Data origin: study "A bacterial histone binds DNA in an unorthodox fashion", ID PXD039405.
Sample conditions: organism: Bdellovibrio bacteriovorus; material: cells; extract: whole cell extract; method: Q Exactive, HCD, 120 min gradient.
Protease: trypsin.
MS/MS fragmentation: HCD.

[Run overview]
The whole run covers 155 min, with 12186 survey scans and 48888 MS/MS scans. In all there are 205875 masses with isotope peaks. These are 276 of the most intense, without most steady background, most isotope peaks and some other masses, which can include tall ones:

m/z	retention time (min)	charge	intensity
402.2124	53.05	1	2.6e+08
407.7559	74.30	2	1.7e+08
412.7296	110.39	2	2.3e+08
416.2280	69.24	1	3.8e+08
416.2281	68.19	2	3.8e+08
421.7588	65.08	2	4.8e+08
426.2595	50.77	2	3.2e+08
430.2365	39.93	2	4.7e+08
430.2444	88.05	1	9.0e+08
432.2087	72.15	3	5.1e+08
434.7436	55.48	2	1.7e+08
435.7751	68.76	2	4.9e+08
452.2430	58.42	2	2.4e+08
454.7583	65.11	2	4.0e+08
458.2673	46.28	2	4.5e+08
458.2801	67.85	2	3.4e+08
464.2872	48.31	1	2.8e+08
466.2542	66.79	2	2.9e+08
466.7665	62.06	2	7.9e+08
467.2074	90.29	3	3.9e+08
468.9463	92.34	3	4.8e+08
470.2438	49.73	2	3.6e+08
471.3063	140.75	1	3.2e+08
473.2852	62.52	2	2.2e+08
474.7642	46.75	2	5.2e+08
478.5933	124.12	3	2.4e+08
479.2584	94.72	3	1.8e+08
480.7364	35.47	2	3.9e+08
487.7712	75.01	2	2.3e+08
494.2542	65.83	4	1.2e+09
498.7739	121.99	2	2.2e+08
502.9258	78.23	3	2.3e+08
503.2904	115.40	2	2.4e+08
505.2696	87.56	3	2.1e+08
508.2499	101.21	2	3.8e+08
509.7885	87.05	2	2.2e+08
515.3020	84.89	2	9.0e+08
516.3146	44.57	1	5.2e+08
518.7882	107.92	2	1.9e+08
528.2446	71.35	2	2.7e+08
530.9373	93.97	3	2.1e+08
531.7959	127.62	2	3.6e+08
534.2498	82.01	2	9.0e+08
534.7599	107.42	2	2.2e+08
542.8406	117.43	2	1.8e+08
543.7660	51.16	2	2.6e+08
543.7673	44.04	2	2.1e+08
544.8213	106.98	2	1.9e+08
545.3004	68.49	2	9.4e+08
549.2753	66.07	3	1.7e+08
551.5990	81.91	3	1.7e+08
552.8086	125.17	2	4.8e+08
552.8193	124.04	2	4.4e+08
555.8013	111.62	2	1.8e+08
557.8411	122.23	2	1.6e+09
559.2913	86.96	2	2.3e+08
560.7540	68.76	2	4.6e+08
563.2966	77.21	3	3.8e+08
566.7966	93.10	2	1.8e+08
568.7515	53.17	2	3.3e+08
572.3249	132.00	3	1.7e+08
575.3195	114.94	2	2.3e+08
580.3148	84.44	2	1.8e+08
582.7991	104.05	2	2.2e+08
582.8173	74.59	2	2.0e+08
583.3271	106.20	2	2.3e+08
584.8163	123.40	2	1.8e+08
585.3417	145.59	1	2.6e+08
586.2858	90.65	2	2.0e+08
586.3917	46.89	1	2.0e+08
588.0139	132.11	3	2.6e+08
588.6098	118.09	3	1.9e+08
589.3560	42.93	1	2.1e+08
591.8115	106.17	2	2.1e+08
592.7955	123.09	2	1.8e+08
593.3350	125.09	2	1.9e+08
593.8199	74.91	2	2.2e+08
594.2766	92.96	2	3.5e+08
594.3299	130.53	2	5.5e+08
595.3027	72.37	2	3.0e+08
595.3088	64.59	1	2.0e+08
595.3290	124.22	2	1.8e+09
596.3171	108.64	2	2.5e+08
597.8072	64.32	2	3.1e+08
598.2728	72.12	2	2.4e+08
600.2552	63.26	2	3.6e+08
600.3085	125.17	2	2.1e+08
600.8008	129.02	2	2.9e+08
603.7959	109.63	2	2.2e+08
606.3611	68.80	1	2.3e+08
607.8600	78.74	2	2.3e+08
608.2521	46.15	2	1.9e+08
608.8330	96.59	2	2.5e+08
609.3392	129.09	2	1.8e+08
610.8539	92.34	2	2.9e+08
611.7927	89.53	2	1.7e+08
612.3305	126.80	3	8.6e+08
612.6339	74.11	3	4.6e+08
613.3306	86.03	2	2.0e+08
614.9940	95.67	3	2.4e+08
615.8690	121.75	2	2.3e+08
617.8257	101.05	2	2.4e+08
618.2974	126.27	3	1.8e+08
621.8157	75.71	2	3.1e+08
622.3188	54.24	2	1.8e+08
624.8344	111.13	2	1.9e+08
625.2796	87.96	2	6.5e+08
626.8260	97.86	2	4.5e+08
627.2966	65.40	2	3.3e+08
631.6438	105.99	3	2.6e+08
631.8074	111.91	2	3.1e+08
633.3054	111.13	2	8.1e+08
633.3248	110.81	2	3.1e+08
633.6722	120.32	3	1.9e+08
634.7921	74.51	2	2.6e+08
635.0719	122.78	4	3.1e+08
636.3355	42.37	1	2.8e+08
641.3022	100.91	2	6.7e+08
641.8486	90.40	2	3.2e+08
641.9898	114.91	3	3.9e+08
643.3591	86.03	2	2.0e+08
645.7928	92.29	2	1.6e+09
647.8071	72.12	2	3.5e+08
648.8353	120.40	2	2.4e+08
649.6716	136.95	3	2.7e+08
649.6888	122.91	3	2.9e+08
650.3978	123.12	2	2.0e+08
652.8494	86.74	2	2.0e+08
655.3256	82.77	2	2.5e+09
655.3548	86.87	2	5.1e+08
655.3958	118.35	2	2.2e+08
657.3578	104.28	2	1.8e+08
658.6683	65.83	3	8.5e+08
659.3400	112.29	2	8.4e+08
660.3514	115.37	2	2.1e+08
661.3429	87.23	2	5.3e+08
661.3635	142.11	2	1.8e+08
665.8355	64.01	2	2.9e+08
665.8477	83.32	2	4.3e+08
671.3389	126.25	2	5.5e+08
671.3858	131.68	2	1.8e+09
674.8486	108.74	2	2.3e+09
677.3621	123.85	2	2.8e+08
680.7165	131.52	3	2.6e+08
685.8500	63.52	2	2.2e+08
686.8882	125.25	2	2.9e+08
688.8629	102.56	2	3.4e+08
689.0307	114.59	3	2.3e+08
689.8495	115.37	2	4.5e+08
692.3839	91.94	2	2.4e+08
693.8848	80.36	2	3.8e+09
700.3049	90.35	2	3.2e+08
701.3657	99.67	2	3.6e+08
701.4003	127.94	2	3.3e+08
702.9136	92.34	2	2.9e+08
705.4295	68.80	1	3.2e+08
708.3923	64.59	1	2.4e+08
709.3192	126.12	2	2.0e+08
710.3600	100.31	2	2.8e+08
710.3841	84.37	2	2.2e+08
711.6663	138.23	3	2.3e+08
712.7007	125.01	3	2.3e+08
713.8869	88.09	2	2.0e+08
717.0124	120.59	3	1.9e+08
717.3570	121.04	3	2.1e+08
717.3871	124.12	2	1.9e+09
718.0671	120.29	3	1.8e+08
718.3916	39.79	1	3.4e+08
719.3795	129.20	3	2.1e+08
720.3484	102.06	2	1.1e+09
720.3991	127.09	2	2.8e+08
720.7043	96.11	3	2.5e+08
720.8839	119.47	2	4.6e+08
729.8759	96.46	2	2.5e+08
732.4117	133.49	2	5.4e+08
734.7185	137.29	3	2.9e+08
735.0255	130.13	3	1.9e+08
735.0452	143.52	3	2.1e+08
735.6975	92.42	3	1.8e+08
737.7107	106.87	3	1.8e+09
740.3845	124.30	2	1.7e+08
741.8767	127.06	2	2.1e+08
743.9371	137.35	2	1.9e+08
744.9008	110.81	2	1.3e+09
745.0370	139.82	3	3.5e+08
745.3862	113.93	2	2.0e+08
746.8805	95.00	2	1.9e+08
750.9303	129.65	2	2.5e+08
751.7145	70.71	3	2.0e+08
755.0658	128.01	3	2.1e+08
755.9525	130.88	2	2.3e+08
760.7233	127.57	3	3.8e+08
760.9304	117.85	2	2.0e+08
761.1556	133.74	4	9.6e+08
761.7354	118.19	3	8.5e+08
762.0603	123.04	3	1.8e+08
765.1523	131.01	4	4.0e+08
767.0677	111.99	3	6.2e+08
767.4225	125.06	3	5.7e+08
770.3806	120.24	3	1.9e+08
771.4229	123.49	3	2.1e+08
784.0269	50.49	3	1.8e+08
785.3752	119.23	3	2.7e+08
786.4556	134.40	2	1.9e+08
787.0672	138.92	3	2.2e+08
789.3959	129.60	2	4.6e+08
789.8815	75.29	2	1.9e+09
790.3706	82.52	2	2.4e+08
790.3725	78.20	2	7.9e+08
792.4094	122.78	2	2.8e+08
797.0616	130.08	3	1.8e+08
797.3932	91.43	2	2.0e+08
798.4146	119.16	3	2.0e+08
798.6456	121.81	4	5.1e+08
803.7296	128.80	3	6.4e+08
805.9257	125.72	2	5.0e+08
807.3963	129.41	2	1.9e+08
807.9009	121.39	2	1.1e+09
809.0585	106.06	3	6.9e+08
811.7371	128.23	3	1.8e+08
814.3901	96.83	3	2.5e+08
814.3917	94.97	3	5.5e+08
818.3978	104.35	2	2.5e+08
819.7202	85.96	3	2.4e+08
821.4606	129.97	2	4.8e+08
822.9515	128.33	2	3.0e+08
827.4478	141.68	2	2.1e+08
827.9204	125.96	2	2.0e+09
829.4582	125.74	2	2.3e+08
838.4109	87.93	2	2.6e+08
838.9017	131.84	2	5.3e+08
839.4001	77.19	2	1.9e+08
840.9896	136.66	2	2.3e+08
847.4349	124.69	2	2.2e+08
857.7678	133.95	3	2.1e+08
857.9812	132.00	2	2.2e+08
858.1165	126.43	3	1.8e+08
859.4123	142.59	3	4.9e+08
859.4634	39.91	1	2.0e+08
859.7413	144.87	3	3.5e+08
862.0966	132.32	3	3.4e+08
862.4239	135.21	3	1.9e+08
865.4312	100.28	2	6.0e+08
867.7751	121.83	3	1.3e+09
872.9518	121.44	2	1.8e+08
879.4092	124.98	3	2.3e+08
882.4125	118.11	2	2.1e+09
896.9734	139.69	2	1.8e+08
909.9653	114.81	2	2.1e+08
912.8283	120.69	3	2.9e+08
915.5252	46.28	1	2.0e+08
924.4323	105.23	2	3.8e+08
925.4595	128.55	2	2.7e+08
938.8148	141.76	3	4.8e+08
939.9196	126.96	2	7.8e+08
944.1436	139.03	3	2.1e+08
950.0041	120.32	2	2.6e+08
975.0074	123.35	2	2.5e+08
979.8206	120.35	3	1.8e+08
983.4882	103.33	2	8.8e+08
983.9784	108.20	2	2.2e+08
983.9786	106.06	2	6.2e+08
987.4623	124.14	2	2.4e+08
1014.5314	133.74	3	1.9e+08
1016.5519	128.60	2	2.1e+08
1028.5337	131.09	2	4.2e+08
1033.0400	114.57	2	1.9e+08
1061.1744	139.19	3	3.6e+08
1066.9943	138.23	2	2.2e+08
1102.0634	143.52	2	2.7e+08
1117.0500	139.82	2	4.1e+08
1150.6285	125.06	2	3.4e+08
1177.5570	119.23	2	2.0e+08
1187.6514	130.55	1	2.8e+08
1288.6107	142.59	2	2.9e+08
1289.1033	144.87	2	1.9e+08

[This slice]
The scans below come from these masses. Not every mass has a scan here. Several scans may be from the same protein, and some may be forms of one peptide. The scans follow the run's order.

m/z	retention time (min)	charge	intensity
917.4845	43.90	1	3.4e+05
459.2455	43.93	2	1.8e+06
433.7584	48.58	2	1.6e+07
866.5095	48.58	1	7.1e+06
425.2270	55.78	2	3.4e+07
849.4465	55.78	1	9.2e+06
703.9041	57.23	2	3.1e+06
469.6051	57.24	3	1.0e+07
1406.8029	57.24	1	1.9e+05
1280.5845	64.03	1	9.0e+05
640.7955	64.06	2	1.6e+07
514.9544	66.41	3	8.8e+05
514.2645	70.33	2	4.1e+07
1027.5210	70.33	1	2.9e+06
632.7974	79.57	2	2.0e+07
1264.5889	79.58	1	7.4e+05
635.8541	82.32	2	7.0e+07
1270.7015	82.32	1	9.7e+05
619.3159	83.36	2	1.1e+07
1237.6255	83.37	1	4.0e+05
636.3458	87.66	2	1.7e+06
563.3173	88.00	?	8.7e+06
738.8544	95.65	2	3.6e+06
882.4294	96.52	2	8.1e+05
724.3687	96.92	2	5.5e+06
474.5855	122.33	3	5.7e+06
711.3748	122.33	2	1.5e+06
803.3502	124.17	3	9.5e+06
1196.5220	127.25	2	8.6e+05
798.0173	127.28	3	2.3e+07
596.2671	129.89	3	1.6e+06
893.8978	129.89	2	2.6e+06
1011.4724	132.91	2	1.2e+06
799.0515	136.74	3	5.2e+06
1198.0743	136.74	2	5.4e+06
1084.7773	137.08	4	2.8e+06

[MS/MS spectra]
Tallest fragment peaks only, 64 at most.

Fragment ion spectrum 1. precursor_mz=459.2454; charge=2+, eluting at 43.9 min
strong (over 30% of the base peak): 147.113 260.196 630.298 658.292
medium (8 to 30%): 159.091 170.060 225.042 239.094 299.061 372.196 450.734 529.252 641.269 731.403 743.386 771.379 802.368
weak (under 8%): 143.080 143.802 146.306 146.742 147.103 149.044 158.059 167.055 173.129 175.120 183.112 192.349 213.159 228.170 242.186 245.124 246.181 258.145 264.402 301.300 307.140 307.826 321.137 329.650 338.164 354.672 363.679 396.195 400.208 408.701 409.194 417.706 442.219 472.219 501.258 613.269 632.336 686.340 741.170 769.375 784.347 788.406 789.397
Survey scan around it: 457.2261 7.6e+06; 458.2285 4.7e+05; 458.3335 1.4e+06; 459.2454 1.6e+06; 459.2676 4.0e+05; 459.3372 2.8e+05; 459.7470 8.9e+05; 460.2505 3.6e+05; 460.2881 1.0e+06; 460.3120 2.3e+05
Assigned peaks: y1 +K at 147.113, y2 +I at 260.196, y6 at 731.403, b3 +WGR at 400.208, b4 +E at 529.252, b5 +E at 658.292, b5++ at 329.650, b6 +I at 771.379, y2-H2O at 242.186, y4-NH3 at 501.258, b5-NH3 at 641.269, b5-NH3++ at 321.137, a5 at 630.298, a6 at 743.386, precursor-NH3++ at 450.734, immonium W at 159.091
Proposed sequence: WGREEIK (98%)

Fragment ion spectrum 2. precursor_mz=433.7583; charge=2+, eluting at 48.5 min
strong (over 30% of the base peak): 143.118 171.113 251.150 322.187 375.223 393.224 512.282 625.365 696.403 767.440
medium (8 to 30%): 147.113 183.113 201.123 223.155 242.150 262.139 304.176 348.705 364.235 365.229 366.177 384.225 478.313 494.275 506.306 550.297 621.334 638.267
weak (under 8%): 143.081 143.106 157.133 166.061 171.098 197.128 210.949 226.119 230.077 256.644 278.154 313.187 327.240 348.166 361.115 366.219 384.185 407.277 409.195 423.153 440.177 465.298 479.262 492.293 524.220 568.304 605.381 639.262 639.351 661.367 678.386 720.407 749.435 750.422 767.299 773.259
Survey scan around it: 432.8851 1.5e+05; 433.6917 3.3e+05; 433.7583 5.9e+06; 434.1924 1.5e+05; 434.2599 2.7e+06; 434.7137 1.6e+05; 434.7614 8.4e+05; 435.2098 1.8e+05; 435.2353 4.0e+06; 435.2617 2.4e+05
Assigned peaks: y1 +K at 147.113, y2 +D at 262.139, y3 +L at 375.223, y4 +H at 512.282, y4++ at 256.644, y5 +L at 625.365, y5++ at 313.187, y6 +A at 696.403, y6++ at 348.705, y7 +A at 767.440, y7++ at 384.225, b2 +VA at 171.113, b3 +A at 242.150, b5 +LH at 492.293, b6 +L at 605.381, b7 +D at 720.407, y4-H2O at 494.275, y7-H2O at 749.435, a2 at 143.118, int AA at 143.081, int LH-CO at 223.155, int LH at 251.150, int ALH at 322.187, int LHL at 364.235, int HLD at 366.177, int AALH at 393.224, int LHLD at 479.262
Proposed sequence: VAALHLDK (99%)

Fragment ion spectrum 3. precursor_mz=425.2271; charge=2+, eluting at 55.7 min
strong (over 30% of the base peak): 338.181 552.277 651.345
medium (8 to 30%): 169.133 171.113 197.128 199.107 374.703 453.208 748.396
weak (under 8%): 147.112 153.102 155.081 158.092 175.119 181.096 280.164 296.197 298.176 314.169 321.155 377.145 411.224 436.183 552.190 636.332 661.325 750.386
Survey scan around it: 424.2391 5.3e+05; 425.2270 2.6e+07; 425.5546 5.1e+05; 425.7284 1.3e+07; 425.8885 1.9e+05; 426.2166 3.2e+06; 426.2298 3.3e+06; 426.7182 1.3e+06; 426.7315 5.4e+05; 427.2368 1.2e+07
Assigned peaks: y1 +R at 175.119, y2 +Y at 338.181, y3 +D at 453.208, y4 +V at 552.277, y5 +V at 651.345, y6 +P at 748.396, y6++ at 374.703, b2 +TP at 199.107, b3 +V at 298.176, y1-NH3 at 158.092, y2-NH3 at 321.155, y3-NH3 at 436.183, b2-H2O at 181.096, b3-H2O at 280.164, a2 at 171.113, int PV-CO at 169.133, int PV at 197.128, int PVV at 296.197, int VVD at 314.169, int PVVD at 411.224
Proposed sequence: TPVVDYR (99%)

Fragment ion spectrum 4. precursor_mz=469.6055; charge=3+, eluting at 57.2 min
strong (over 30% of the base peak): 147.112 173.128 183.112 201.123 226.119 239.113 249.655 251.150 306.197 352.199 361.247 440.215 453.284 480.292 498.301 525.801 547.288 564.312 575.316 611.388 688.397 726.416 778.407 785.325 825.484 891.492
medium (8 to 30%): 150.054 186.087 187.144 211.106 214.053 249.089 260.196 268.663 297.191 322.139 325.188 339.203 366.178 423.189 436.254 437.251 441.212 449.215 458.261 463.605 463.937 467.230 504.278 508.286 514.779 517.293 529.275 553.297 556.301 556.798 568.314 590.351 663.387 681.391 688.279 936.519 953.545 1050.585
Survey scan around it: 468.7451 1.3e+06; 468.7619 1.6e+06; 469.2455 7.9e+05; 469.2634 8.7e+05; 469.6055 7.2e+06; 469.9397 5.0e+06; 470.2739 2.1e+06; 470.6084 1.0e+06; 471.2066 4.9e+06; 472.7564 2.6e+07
Assigned peaks: y1 +K at 147.112, y2 +L at 260.196, y3 +T at 361.247, y4 +H at 498.301, y4++ at 249.655, y5 +I at 611.388, y5++ at 306.197, y6 +D at 726.416, y7 +V at 825.484, y8 +Q at 953.545, y9 +P at 1050.585, y9++ at 525.801, b6 at 681.391, y4-H2O at 480.292, y5-H2O++ at 297.191, y8-NH3 at 936.519, y9-NH3++ at 517.293, b2-H2O at 211.106, b3-H2O at 339.203, b4-H2O at 436.254, b5-H2O at 564.312, b6-H2O at 663.387, b7-H2O at 778.407, b8-H2O at 891.492, b9-H2O++ at 514.779, a2 at 201.123, precursor-H2O+++ at 463.605, precursor-NH3+++ at 463.937, int PQ at 226.119, int HT at 239.113, int IH at 251.150, int PQV at 325.188, int IHT at 352.199, int DIH at 366.178, int PQVD at 440.215, int VKPQ at 453.284, int PQVDI at 553.297
Proposed sequence: EVKPQVDIHTLK (99%)

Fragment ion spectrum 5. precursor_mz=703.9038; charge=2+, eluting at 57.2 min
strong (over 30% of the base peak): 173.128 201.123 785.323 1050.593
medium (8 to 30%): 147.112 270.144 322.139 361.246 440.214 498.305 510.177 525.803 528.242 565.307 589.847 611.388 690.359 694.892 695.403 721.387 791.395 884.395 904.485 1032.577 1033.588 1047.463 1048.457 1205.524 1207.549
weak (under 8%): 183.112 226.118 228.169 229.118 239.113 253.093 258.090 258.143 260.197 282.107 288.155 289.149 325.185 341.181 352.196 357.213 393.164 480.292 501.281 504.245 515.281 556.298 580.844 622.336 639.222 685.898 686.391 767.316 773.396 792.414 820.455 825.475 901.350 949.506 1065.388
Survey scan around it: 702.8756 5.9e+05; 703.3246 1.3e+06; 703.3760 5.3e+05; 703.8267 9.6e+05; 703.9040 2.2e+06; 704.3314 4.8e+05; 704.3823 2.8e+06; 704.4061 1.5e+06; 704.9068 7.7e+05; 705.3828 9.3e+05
The same neutral mass as scan 4, at another charge and at about the same time. Recurring here: that scan's y1, y2, y3, y4, y5, y7, y9 and y9++.
Assigned peaks: y1 +K at 147.112, y2 +L at 260.197, y3 +T at 361.246, y4 +H at 498.305, y5 +I at 611.388, y7 +VD at 825.475, y9 +PQ at 1050.593, y9++ at 525.803, y10++ +K at 589.847, b2 +EV at 229.118, b3 +K at 357.213, y4-H2O at 480.292, y9-H2O at 1032.577, y10-H2O++ at 580.844, b11-NH3++ at 622.336, a2 at 201.123, precursor-H2O++ at 694.892, int PQ at 226.118, int VK at 228.169, int HT at 239.113, int PQV at 325.185, int IHT at 352.196, int PQVD at 440.214, int PQVDIH at 690.359, y9-H2O 13C at 1033.588
Proposed sequence: EVKPQVDIHTLK (99%)
Probably co-isolated: SISAYVPC(+57.02)HDEK (2+), giving b3 at 288.155, y4 at 528.242, y6 at 785.323, y7 at 884.395, y8 at 1047.463, y10 at 1205.524

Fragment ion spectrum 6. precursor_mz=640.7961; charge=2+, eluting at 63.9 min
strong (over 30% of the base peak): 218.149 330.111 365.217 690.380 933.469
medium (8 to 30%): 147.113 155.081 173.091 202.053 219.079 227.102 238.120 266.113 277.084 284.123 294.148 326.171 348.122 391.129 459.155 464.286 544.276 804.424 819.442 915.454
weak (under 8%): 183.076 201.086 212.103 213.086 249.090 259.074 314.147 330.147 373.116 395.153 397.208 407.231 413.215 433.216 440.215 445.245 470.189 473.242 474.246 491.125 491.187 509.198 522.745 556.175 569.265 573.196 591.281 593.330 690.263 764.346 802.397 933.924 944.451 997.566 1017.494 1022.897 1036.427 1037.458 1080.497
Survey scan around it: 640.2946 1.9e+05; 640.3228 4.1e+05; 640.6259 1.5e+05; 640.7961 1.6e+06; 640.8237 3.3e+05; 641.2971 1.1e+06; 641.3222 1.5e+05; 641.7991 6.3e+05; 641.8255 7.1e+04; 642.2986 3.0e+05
Assigned peaks: y1 +K at 147.113, y2 +A at 218.149, y3 +F at 365.217, y4 +V at 464.286, y5 +E at 593.330, y6 +P at 690.380, y7 +N at 804.424, y8 +E at 933.469, y9 +M(+15.99) at 1080.497, b2 +EA at 201.086, b3 +M(+15.99) at 348.122, y8-H2O at 915.454, b2-H2O at 183.076, b3-CH4SO at 284.123, b3-H2O at 330.111, b4-H2O at 459.155, b5-H2O at 573.196, a2 at 173.091, int NP at 212.103, int AM(+15.99) at 219.079, int PE at 227.102, int M(+15.99)E-CO at 249.090, int M(+15.99)E-H2O at 259.074, int M(+15.99)E at 277.084, int PEV at 326.171, int M(+15.99)EN-H2O at 373.116, int M(+15.99)EN at 391.129, int NPEV at 440.215, int ENPE at 470.189, int PEVF at 473.242, int PEVFA at 544.276
Proposed sequence: EAM(+15.99)ENPEVFAK (99%)

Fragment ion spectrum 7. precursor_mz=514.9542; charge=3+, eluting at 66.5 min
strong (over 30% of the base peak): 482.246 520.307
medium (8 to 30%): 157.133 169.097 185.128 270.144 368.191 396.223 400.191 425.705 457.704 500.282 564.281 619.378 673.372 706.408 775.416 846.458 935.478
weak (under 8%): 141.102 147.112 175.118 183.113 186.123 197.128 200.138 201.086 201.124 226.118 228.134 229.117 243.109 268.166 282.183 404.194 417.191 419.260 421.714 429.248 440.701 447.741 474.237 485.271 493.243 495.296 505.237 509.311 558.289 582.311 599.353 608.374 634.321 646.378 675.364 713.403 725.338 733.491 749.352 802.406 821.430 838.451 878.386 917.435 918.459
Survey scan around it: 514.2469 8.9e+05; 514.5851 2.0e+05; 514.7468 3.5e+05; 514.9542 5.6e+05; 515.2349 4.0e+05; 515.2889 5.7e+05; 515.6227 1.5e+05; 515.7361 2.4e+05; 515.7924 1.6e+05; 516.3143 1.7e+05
Assigned peaks: y1 +K at 147.112, y3 +K(+57.02)S at 419.260, y4 +T at 520.307, y5 +V at 619.378, y6 +S at 706.408, y7 +D at 821.430, y8 +N at 935.478, b2 +VP at 197.128, b3 +A at 268.166, b5 +IN at 495.296, b6 +I at 608.374, y8-NH3 at 918.459
Proposed sequence: VPAININDSVTK(+57.02)SK (70%)

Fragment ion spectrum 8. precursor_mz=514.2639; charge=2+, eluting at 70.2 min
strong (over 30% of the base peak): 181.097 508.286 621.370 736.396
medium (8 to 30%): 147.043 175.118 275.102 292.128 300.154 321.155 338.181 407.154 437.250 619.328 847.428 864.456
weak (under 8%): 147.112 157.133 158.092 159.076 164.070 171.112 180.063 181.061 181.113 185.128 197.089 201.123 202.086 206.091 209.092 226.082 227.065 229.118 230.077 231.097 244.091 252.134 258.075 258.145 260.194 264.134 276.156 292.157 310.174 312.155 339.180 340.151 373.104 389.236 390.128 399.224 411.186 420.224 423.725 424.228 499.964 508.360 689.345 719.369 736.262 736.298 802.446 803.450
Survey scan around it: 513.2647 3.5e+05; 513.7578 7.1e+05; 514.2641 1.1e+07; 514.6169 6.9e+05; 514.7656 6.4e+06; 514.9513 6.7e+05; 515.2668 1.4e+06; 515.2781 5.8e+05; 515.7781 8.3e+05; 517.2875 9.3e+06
Assigned peaks: y1 +R at 175.118, y2 +Y at 338.181, y3 +V at 437.250, y4 +A at 508.286, y5 +I at 621.370, y6 +D at 736.396, y7 +Q at 864.456, b2 +YQ at 292.128, b3 +D at 407.154, y1-NH3 at 158.092, y2-NH3 at 321.155, y3-NH3 at 420.224, y6-NH3 at 719.369, y7-NH3 at 847.428, y7-H2O++ at 423.725, b2-NH3 at 275.102, b3-NH3 at 390.128, a2 at 264.134, int IA-CO at 157.133, int AV at 171.112, int IA at 185.128, int DI-CO at 201.123, int DI at 229.118, int QD at 244.091, int DIA at 300.154, int DIAV at 399.224, y7-H2O++ 13C at 424.228
Proposed sequence: YQDIAVYR (99%)

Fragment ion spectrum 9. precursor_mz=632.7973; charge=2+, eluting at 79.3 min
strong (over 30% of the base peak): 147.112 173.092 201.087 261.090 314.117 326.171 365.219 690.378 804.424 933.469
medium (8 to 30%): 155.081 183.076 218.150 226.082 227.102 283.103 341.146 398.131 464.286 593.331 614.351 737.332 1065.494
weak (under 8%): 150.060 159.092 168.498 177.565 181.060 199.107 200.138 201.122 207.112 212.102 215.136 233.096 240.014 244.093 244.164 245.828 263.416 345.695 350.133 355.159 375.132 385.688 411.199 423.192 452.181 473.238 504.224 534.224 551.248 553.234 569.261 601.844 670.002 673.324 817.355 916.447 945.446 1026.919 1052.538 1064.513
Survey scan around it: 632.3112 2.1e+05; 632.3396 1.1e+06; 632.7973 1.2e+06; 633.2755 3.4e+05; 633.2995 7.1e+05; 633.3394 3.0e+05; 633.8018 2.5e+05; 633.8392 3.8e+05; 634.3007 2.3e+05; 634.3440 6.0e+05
Against scan 6, this peptide measures about 16.00 Da lighter. The peaks in common include that scan's y1, y2, y3, y4, y5, y6, y7 and y8. Moved by the same mass: that scan's y9 to 1064.513.
Assigned peaks: y1 +K at 147.112, y2 +A at 218.150, y3 +F at 365.219, y4 +V at 464.286, y5 +E at 593.331, y6 +P at 690.378, y6++ at 345.695, y7 +N at 804.424, y8 +E at 933.469, y9 +M at 1064.513, b2 +EA at 201.087, y2-H2O at 200.138, y2-NH3 at 201.122, y8-NH3 at 916.447, b2-H2O at 183.076, b3-H2O at 314.117, a2 at 173.092, int PE-CO at 199.107, int NP at 212.102, int EN-H2O at 226.082, int PE at 227.102, int ME-CO at 233.096, int EN at 244.093, int ME at 261.090, int PEV at 326.171, int ENP at 341.146, int MEN at 375.132, int PEVF at 473.238
Proposed sequence: EAMENPEVFAK (99%)

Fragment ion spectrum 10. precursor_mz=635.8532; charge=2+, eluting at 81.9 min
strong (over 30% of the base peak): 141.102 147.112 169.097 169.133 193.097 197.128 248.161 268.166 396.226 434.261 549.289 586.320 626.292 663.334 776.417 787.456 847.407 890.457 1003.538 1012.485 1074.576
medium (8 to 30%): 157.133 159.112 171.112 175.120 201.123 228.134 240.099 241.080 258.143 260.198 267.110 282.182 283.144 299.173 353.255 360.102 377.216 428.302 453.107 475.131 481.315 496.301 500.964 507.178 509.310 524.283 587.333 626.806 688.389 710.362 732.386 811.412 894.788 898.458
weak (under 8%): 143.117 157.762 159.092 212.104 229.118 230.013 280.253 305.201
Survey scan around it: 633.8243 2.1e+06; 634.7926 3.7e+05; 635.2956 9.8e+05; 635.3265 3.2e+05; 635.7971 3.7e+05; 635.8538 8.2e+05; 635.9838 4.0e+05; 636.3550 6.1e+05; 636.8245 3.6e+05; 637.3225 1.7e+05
Assigned peaks: y1 +K at 147.112, y2 +T at 248.161, y4 +SV at 434.261, y5 +D at 549.289, y6 +N at 663.334, y7 +I at 776.417, y8 +N at 890.457, y9 +I at 1003.538, y10 +A at 1074.576, y11++ +P at 586.320, b2 +VP at 197.128, b3 +A at 268.166, a2 at 169.133, int PA-CO at 141.102, int PA at 169.097, int VT at 201.123, int IN at 228.134, int PAI at 282.182, int AIN at 299.173, int PAIN at 396.226, int PAINI at 509.310
Proposed sequence: VPAININDSVTK (99%)

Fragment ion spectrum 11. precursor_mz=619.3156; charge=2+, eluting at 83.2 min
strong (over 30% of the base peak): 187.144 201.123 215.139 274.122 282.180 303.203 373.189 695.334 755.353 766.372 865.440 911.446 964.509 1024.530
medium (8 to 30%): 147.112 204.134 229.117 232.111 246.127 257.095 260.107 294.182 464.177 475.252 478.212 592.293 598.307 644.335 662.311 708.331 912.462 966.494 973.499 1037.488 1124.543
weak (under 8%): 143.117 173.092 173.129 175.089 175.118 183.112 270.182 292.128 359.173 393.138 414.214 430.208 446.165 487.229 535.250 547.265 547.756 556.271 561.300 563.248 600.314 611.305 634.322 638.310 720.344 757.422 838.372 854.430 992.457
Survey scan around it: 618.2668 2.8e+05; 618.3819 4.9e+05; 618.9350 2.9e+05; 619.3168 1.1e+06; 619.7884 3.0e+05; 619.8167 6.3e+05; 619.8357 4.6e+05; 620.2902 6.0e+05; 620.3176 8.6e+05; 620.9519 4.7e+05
Assigned peaks: y1 +K at 147.112, y2 +G at 204.134, y3 +V at 303.203, y5 +GD at 475.252, y6 +Y at 638.310, y7 +G at 695.334, y8 +A at 766.372, y9 +V at 865.440, y10 +V at 964.509, y11 +C(+57.02) at 1124.543, b2 +IC(+57.02) at 274.122, b3 +V at 373.189, b6 +VAG at 600.314, a2 at 246.127, int C(+57.02)V-CO at 232.111, int C(+57.02)V at 260.107, int VVA at 270.182, int AGY at 292.128, int C(+57.02)VV at 359.173, int GYGD at 393.138
Proposed sequence: IC(+57.02)VVAGYGDVGK (99%)
Probably co-isolated: TILGVYQETSK (2+), giving b2 at 215.139, y5 at 592.293, y6 at 755.353, y7 at 854.430, y8 at 911.446, y9 at 1024.530

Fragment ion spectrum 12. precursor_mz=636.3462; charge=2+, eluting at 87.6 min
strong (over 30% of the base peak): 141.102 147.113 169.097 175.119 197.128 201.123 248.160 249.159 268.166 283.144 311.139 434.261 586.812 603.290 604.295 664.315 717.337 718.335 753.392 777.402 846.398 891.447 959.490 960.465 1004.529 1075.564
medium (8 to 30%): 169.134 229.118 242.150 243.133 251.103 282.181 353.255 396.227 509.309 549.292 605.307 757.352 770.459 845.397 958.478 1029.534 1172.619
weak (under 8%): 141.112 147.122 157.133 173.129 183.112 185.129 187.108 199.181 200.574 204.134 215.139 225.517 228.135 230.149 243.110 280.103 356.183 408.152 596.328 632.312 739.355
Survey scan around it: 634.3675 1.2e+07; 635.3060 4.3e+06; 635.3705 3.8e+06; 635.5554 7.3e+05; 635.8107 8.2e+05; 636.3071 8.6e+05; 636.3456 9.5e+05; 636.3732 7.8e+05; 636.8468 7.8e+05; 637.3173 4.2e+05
Against scan 10, the neutral mass is about 0.99 Da heavier. The peaks in common include that scan's b2, b3, y1, y2, y4 and y5. Shifted by that mass: scan 10's y6 to 664.315, y7 to 777.402, y8 to 891.447, y9 to 1004.529, y10 to 1075.564.
Assigned peaks: y1 +K at 147.113, y2 +T at 248.160, y4 +SV at 434.261, y5 +D at 549.292, y6 +N(+0.98) at 664.315, y7 +I at 777.402, y8 +N at 891.447, y9 +I at 1004.529, y10 +A at 1075.564, y11 +P at 1172.619, y11++ at 586.812, b2 +VP at 197.128, b3 +A at 268.166, y2-H2O at 230.149, a2 at 169.134, int PA-CO at 141.102, int AI-CO at 157.133, int PA at 169.097, int VT-CO at 173.129, int VT-H2O at 183.112, int AI at 185.129, int SV at 187.108, int VT at 201.123, int IN at 228.135, int IN(+0.98) at 229.118, int PAI at 282.181, int PAIN at 396.227, int PAINI at 509.309
Proposed sequence: VPAININ(+0.98)DSVTK (99%)

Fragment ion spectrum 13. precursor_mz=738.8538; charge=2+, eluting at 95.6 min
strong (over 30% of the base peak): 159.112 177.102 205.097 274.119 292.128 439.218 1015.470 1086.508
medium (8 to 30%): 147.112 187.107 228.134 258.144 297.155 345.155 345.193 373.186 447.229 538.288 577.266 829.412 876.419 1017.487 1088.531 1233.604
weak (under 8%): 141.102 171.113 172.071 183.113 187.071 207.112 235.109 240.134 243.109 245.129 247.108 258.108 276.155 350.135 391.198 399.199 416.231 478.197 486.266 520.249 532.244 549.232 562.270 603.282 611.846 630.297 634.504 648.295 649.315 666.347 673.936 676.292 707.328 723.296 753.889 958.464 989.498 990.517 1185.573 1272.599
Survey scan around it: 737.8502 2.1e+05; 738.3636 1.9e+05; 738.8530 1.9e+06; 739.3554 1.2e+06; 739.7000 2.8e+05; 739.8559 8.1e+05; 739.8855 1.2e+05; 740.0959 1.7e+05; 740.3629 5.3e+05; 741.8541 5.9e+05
Assigned peaks: y1 +K at 147.112, y2 +E at 276.155, y3 +Y at 439.218, y4 +V at 538.288, y5 +Q at 666.347, y6 +Y at 829.412, y7 +E at 958.464, y8 +G at 1015.470, y9 +A at 1086.508, y10 +V at 1185.573, y11 +S at 1272.599, b2 +GF at 205.097, b3 +S at 292.128, b4 +V at 391.198, b7 +AGE at 648.295, y2-H2O at 258.144, y5-NH3 at 649.315, b3-H2O at 274.119, b4-H2O at 373.186, a2 at 177.102, int SV-CO at 159.112, int VA at 171.113, int GE at 187.071, int SV at 187.107, int FS-CO at 207.112, int QV at 228.134, int FS at 235.109, int AGE at 258.108, int GEY at 350.135
Proposed sequence: GFSVAGEYQVYEK (99%)

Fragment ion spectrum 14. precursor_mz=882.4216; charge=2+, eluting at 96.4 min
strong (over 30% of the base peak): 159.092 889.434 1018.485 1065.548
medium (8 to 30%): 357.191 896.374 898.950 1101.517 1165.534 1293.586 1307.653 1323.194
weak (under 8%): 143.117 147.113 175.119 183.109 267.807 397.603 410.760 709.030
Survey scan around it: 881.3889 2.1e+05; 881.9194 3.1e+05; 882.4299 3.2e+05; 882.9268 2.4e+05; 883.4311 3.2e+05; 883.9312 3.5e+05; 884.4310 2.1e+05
Assigned peaks: y1 +R at 175.119, y9 at 889.434, y10 +E at 1018.485, y11 +M(+15.99) at 1165.534, y12 +Q at 1293.586, b3 +GLW at 357.191, y11-CH4SO at 1101.517, a2 at 143.117, immonium W at 159.092
Proposed sequence: GLWLQM(+15.99)EPGATASTER selected as M+1 (90%)

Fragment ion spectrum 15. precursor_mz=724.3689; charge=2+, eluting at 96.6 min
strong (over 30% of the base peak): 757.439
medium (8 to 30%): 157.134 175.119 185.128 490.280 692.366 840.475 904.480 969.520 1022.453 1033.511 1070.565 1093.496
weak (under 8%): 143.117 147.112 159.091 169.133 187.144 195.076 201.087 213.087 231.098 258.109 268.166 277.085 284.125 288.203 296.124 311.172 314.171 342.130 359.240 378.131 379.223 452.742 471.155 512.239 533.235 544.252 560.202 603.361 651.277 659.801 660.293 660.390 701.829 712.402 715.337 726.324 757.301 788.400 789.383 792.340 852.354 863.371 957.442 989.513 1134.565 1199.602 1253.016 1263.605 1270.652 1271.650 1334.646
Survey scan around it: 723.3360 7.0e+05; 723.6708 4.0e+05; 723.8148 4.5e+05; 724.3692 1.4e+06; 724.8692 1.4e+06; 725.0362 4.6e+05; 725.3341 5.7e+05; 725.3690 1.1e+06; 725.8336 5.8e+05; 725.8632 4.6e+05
Assigned peaks: y1 +R at 175.119, y2 +L at 288.203, y3 +A at 359.240, y4 +M at 490.280, y5 +L at 603.361, y6 +G at 660.390, y7 +P at 757.439, y7++ at 379.223, y8 +M(+15.99) at 904.480, y8++ at 452.742, y9 +E at 1033.511, y10 +T at 1134.565, y11 +E at 1263.605, y12 +A at 1334.646, b2 +IA at 185.128, b3 +E at 314.171, y8-CH4SO at 840.475, y9-CH4SO at 969.520, y10-CH4SO at 1070.565, y11-CH4SO at 1199.602, y12-CH4SO at 1270.652, a2 at 157.134, precursor-CH4SO++ at 692.366, int AE at 201.087, int ET-H2O at 213.087, int ET at 231.098, int PGL at 268.166, int EM(+15.99) at 277.085, int TEM(+15.99) at 378.131
Proposed sequence: IAETEM(+15.99)PGLMALR (99%)
Probably co-isolated: EGAVAGIGFDGDADR (2+), giving b3 at 258.109, y5 at 533.235, y8 at 852.354, y10 at 1022.453, y11 at 1093.496

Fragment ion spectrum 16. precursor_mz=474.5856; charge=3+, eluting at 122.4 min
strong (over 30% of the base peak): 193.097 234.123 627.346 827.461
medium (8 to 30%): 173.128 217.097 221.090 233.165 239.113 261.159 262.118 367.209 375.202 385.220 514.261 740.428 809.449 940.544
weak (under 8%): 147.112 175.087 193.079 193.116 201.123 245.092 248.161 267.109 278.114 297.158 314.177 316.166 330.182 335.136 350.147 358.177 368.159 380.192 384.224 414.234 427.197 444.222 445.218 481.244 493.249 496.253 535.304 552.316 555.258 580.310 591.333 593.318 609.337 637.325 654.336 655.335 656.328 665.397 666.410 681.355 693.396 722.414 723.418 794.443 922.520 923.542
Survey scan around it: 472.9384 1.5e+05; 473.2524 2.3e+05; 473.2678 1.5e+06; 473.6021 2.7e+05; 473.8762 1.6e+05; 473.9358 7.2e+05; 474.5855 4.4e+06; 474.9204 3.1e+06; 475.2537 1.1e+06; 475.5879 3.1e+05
Assigned peaks: y1 +K at 147.112, y2 +T at 248.161, y3 +H at 385.220, y3++ at 193.116, y4 +E at 514.261, y5 +L at 627.346, y5++ at 314.177, y6 +I at 740.428, y7 +S at 827.461, y7++ at 414.234, y8 +L at 940.544, b2 +GY at 221.090, b3 +N at 335.136, y3-H2O at 367.209, y4-H2O at 496.253, y5-H2O at 609.337, y6-H2O at 722.414, y7-H2O at 809.449, y9-H2O++ at 535.304, a2 at 193.097, int LS-CO at 173.128, int LS at 201.123, int FL-CO at 233.165, int NF-CO at 234.123, int HT at 239.113, int FL at 261.159, int NF at 262.118, int EH at 267.109, int YN at 278.114, int EHT-H2O at 350.147, int EHT at 368.159, int NFL at 375.202, int LEH at 380.192
Proposed sequence: GYNFLSILEHTK (99%)

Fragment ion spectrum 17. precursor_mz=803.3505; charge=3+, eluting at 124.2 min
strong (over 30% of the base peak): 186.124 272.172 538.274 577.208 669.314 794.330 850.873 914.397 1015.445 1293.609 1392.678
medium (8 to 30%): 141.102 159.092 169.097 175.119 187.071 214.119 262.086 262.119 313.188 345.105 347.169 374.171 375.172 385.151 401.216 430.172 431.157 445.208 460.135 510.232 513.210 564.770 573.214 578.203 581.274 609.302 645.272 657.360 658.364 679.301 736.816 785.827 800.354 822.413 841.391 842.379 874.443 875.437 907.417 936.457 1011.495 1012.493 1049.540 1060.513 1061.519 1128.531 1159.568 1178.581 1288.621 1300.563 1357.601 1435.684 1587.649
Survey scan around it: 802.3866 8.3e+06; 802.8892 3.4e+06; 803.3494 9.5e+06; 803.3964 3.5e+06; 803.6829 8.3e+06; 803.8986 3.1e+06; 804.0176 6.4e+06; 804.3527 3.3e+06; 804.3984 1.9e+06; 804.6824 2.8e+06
Assigned peaks: y1 +R at 175.119, y2 +P at 272.172, y3 +E at 401.216, y4 +H at 538.274, y5 +M at 669.314, y6 +M at 800.354, y7 +N at 914.397, y8 +T at 1015.445, y9 +L at 1128.531, y9++ at 564.770, y12 +GGD at 1357.601, y12++ at 679.301, y13++ +D at 736.816, y14 +D at 1587.649, y14++ at 794.330, y15++ +L at 850.873, y16++ +I at 907.417, b2 +EG at 187.071, b4-H2O at 430.172, b4-NH3 at 431.157, b5-H2O at 577.208, int NM(+15.99) at 262.086, int FN at 262.119, int DDGG at 345.105, int NM(+15.99)I at 375.172
Proposed sequence: EGFNM(+15.99)ILDDGGDLTNMMHEPR (99%)

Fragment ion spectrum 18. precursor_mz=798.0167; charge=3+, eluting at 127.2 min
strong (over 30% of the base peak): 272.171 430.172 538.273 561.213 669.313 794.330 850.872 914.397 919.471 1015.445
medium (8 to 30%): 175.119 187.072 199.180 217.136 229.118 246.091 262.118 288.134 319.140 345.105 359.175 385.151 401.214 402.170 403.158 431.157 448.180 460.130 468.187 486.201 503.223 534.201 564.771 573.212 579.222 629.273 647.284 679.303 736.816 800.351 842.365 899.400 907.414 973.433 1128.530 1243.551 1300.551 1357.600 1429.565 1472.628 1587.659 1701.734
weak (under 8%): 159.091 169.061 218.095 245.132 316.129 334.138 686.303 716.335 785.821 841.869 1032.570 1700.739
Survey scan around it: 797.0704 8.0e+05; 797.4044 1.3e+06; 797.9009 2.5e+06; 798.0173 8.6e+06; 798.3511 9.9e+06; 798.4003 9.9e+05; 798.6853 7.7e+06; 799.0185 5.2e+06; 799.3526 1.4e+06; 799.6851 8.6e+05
Against scan 17, this peptide measures about 16.00 Da lighter. Shared peaks include scan 17's y9++, y12, y12++, y13++, y14, y14++, y15++ and y16++.
Assigned peaks: y1 +R at 175.119, y2 +P at 272.171, y3 +E at 401.214, y4 +H at 538.273, y5 +M at 669.313, y6 +M at 800.351, y7 +N at 914.397, y8 +T at 1015.445, y9 +L at 1128.530, y9++ at 564.771, y10 +D at 1243.551, y12 +GG at 1357.600, y12++ at 679.303, y13 +D at 1472.628, y13++ at 736.816, y14 +D at 1587.659, y14++ at 794.330, y15 +L at 1700.739, y15++ at 850.872, y16++ +I at 907.414, b2 +EG at 187.072, b3 +F at 334.138, b4 +N at 448.180, b5 +M at 579.222, y14-NH3++ at 785.821, y15-H2O++ at 841.869, y15-NH3++ at 842.365, b2-H2O at 169.061, b3-H2O at 316.129, b4-H2O at 430.172, b4-NH3 at 431.157, b5-H2O at 561.213, int MI-CO at 217.136, int NM-CO at 218.095, int LD at 229.118, int MI at 245.132, int NM at 246.091, int FN at 262.118, int GFN at 319.140, int DDGG at 345.105, int NMI at 359.175, y15 13C at 1701.734
Proposed sequence: EGFNMILDDGGDLTNMMHEPR (99%)

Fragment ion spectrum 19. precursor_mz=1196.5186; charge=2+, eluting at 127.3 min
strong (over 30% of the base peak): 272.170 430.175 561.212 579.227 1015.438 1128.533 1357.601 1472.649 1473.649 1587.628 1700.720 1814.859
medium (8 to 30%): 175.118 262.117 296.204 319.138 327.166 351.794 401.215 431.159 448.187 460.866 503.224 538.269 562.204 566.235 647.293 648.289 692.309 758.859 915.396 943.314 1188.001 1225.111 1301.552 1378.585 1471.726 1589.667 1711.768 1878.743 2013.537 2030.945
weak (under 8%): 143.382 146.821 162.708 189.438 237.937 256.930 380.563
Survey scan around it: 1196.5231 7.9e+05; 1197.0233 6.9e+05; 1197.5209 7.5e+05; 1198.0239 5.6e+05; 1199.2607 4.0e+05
The same neutral mass as scan 18, at another charge and at about the same time. The peaks in common include that scan's y3, y4, y8, y9, y12, y13, y14 and y15.
Assigned peaks: y1 +R at 175.118, y2 +P at 272.170, y3 +E at 401.215, y4 +H at 538.269, y8 at 1015.438, y9 +L at 1128.533, y12 +GGD at 1357.601, y13 +D at 1472.649, y14 +D at 1587.628, y15 +L at 1700.720, b4 at 448.187, b5 +M at 579.227, b6 +I at 692.309, b4-H2O at 430.175, b4-NH3 at 431.159, b5-H2O at 561.212, b5-NH3 at 562.204, precursor-NH3++ at 1188.001, int FN at 262.117, int GFN at 319.138, y13 13C at 1473.649
Proposed sequence: EGFNMILDDGGDLTNMMHEPR (99%)

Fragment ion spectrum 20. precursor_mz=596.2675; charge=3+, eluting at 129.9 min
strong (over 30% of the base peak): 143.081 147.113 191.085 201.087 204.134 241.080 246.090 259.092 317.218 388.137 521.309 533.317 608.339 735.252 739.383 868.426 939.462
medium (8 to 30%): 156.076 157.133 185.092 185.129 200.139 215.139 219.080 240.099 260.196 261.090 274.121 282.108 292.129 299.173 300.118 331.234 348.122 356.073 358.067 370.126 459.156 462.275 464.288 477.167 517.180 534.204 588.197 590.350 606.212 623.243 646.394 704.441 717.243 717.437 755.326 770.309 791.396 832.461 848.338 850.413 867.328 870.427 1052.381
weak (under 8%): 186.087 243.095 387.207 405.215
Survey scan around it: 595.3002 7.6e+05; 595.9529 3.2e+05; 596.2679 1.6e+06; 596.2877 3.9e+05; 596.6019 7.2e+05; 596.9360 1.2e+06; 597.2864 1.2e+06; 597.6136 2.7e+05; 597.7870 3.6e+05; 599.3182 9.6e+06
Assigned peaks: y1 +K at 147.113, y2 +G at 204.134, y3 +L at 317.218, y4 +F at 464.288, y5 +G at 521.309, y6 +S at 608.339, y7 +M at 739.383, y8 +E at 868.426, y9 +A at 939.462, b2 +SM at 219.080, b3 +E at 348.122, b4 +E at 477.167, b5 +E at 606.212, b6 +E at 735.252, b7 +I at 848.338, y8-H2O at 850.413, b4-H2O at 459.156, b5-H2O at 588.197, b6-H2O at 717.243, a2 at 191.085, int IA-CO at 157.133, int IA at 185.129, int AE at 201.087, int EE-H2O at 241.080, int EE at 259.092, int ME at 261.090, int SGF-H2O at 274.121, int SGF at 292.129, int EEE-H2O at 370.126, int EEE at 388.137, int SGFL at 405.215, int EEEE at 517.180
Proposed sequence: SMEEEEIAEMSGFLGK (99%)

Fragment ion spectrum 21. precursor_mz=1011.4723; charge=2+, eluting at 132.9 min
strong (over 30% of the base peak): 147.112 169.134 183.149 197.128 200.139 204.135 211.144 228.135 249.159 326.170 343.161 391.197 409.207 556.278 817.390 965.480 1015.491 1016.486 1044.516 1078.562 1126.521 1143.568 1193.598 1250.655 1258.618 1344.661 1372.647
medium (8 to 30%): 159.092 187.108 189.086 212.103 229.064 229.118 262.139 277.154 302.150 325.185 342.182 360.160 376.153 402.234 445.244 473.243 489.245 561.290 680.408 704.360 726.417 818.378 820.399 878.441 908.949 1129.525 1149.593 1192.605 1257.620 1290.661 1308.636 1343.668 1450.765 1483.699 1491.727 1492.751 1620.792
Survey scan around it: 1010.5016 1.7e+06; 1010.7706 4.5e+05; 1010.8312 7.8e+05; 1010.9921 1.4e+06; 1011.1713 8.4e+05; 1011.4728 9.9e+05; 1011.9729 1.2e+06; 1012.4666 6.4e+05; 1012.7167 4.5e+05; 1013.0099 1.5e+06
Assigned peaks: y1 +K at 147.112, y2 +D at 262.139, y3 +F at 409.207, y4 +F at 556.278, y6 +NF at 817.390, y8 +NL at 1044.516, y9 +V at 1143.568, y10 +D at 1258.618, y11 +N at 1372.647, b2 +YI at 277.154, b3 +N at 391.197, y12-NH3 at 1483.699, a2 at 249.159, int NLNF at 489.245
Proposed sequence: YINMQNDVNLNFFFDK (99%)

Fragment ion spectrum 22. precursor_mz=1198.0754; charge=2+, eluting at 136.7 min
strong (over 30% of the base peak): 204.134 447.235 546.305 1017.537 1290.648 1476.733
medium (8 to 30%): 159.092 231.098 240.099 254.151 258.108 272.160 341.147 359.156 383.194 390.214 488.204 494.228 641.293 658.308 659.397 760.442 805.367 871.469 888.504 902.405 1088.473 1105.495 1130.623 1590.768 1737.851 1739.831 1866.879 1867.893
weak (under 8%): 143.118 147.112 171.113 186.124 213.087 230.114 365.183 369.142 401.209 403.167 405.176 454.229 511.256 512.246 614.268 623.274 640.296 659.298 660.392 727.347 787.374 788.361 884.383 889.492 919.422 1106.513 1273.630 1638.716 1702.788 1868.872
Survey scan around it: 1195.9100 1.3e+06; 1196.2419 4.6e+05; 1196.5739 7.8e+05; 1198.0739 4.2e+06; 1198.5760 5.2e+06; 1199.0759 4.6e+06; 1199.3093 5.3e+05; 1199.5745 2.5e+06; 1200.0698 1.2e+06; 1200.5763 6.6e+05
Assigned peaks: y1 +K at 147.112, y2 +G at 204.134, y3 +W at 390.214, y4 +G at 447.235, y5 +V at 546.305, y6 +I at 659.397, y7 +T at 760.442, y8 +Q at 888.504, y9 +E at 1017.537, y10 +I at 1130.623, y11 +C(+57.02) at 1290.648, y12 +W at 1476.733, y13 +N at 1590.768, y14 +F at 1737.851, y15 +E at 1866.879, b2 +GL at 171.113, b3 +T at 272.160, b4 +E at 401.209, b6 +QE at 658.308, b7 +F at 805.367, b8 +N at 919.422, b9 +W at 1105.495, y2-H2O at 186.124, y8-NH3 at 871.469, y11-NH3 at 1273.630, b3-H2O at 254.151, b4-H2O at 383.194, b5-H2O at 511.256, b6-H2O at 640.296, b7-H2O at 787.374, b7-NH3 at 788.361, b8-NH3 at 902.405, b9-NH3 at 1088.473, a2 at 143.118, int TE-H2O at 213.087, int QT at 230.114, int TE at 231.098, int EQ-H2O at 240.099, int EQ at 258.108, int TEQ-H2O at 341.147, int TEQ at 359.156, int C(+57.02)IE at 403.167, int QEF at 405.176, immonium W at 159.092, y15 13C at 1867.893
Proposed sequence: GLTEQEFNWC(+57.02)IEQTIVGWGK (99%)

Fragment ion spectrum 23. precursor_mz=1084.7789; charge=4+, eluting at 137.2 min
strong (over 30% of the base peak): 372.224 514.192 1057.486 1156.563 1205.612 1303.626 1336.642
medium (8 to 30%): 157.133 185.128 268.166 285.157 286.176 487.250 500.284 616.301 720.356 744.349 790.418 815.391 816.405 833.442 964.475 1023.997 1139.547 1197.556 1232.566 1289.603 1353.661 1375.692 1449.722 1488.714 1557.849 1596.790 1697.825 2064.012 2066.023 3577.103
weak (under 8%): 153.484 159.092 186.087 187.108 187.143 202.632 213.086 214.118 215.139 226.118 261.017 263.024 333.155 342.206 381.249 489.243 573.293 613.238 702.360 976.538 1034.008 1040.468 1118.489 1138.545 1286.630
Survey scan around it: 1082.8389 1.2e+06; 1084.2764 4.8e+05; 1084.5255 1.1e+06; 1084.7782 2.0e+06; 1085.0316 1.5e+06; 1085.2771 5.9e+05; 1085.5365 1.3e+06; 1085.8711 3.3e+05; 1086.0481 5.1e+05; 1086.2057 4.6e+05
Assigned peaks: y3 +PQK at 372.224, y4 +D at 487.250, y5 +E at 616.301, y6 +Q at 744.349, y7 +A at 815.391, y10 +GNA at 1057.486, y11 +V at 1156.563, y12 +F at 1303.626, y14 +NA at 1488.714, b2 +AI at 185.128, b3 +T at 286.176, b19 at 2064.012, b21++ +PD at 1138.545, y10-NH3 at 1040.468, y11-NH3 at 1139.547, b3-H2O at 268.166, b4-H2O at 381.249, b19-NH3++ at 1023.997, a2 at 157.133, int GQ at 186.087, int IT-CO at 187.143, int PD at 213.086, int VN at 214.118, int IT at 215.139, int PQ at 226.118, int QGV at 285.157, int GQF at 333.155, int PDWD at 514.192, immonium W at 159.092
Proposed sequence: AITLGQFDQSQGVIGHFTYPDWDVAVNAFVGNAAQEDPQK selected as M+2 (90%)

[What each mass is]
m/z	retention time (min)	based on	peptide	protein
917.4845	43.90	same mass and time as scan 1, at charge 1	WGREEIK	ahcY
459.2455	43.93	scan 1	WGREEIK	ahcY
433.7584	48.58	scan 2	VAALHLDK	ahcY
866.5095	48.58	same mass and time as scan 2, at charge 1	VAALHLDK	ahcY
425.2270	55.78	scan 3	TPVVDYR	ahcY
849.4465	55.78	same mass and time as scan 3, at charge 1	TPVVDYR	ahcY
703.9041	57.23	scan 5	EVKPQVDIHTLK	ahcY
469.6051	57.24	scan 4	EVKPQVDIHTLK	ahcY
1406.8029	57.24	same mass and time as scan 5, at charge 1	EVKPQVDIHTLK	ahcY
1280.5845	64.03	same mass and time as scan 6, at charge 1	EAM(+15.99)ENPEVFAK	ahcY
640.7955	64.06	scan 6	EAM(+15.99)ENPEVFAK	ahcY
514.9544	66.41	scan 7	VPAININDSVTK(+57.02)SK (uncertain)	ahcY, if the peptide is right
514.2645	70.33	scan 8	YQDIAVYR	ahcY
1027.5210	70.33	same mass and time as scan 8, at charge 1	YQDIAVYR	ahcY
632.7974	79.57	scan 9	EAMENPEVFAK	ahcY
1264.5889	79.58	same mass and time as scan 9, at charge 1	EAMENPEVFAK	ahcY
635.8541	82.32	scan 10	VPAININDSVTK	ahcY
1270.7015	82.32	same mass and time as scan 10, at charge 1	VPAININDSVTK	ahcY
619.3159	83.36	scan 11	IC(+57.02)VVAGYGDVGK	ahcY
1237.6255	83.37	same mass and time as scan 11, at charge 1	IC(+57.02)VVAGYGDVGK	ahcY
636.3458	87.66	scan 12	VPAININ(+0.98)DSVTK	ahcY
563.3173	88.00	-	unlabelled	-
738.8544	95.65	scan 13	GFSVAGEYQVYEK	Uncharacterized protein (Q6MK85)
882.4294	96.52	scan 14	GLWLQM(+15.99)EPGATASTER selected as M+1	Uncharacterized protein (Q6MK85)
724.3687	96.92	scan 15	IAETEM(+15.99)PGLMALR	ahcY
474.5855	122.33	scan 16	GYNFLSILEHTK	Uncharacterized protein (Q6MK85)
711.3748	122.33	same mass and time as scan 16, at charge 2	GYNFLSILEHTK	Uncharacterized protein (Q6MK85)
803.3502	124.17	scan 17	EGFNM(+15.99)ILDDGGDLTNMMHEPR	ahcY
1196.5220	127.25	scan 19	EGFNMILDDGGDLTNMMHEPR	ahcY
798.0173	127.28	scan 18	EGFNMILDDGGDLTNMMHEPR	ahcY
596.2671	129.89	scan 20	SMEEEEIAEMSGFLGK	Uncharacterized protein (Q6MK85)
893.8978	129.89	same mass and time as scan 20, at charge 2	SMEEEEIAEMSGFLGK	Uncharacterized protein (Q6MK85)
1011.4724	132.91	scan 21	YINMQNDVNLNFFFDK	Uncharacterized protein (Q6MK85)
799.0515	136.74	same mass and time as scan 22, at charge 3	GLTEQEFNWC(+57.02)IEQTIVGWGK	ahcY
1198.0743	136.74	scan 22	GLTEQEFNWC(+57.02)IEQTIVGWGK	ahcY
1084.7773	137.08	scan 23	AITLGQFDQSQGVIGHFTYPDWDVAVNAFVGNAAQEDPQK selected as M+2	Uncharacterized protein (Q6MK85)

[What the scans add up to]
- Scans 1, 2, 3, 4, 5, 6, 8, 9, 10, 11, 12, 15, 17, 18, 19 and 22: 11 peptides of Adenosylhomocysteinase (ahcY, Q6MNC0). These scans cover residues 19-25, 29-39, 43-62, 130-170, 203-214, 243-254, 347-358, 406-413 and 422-429 of its 460 residues. Scan 7 may belong here too.
- Scans 13, 14, 16, 20, 21 and 23: 6 peptides of Uncharacterized protein (Bd2525, Q6MK85). These scans cover residues 82-97, 112-143, 208-247, 250-262 and 331-342 of its 399 residues.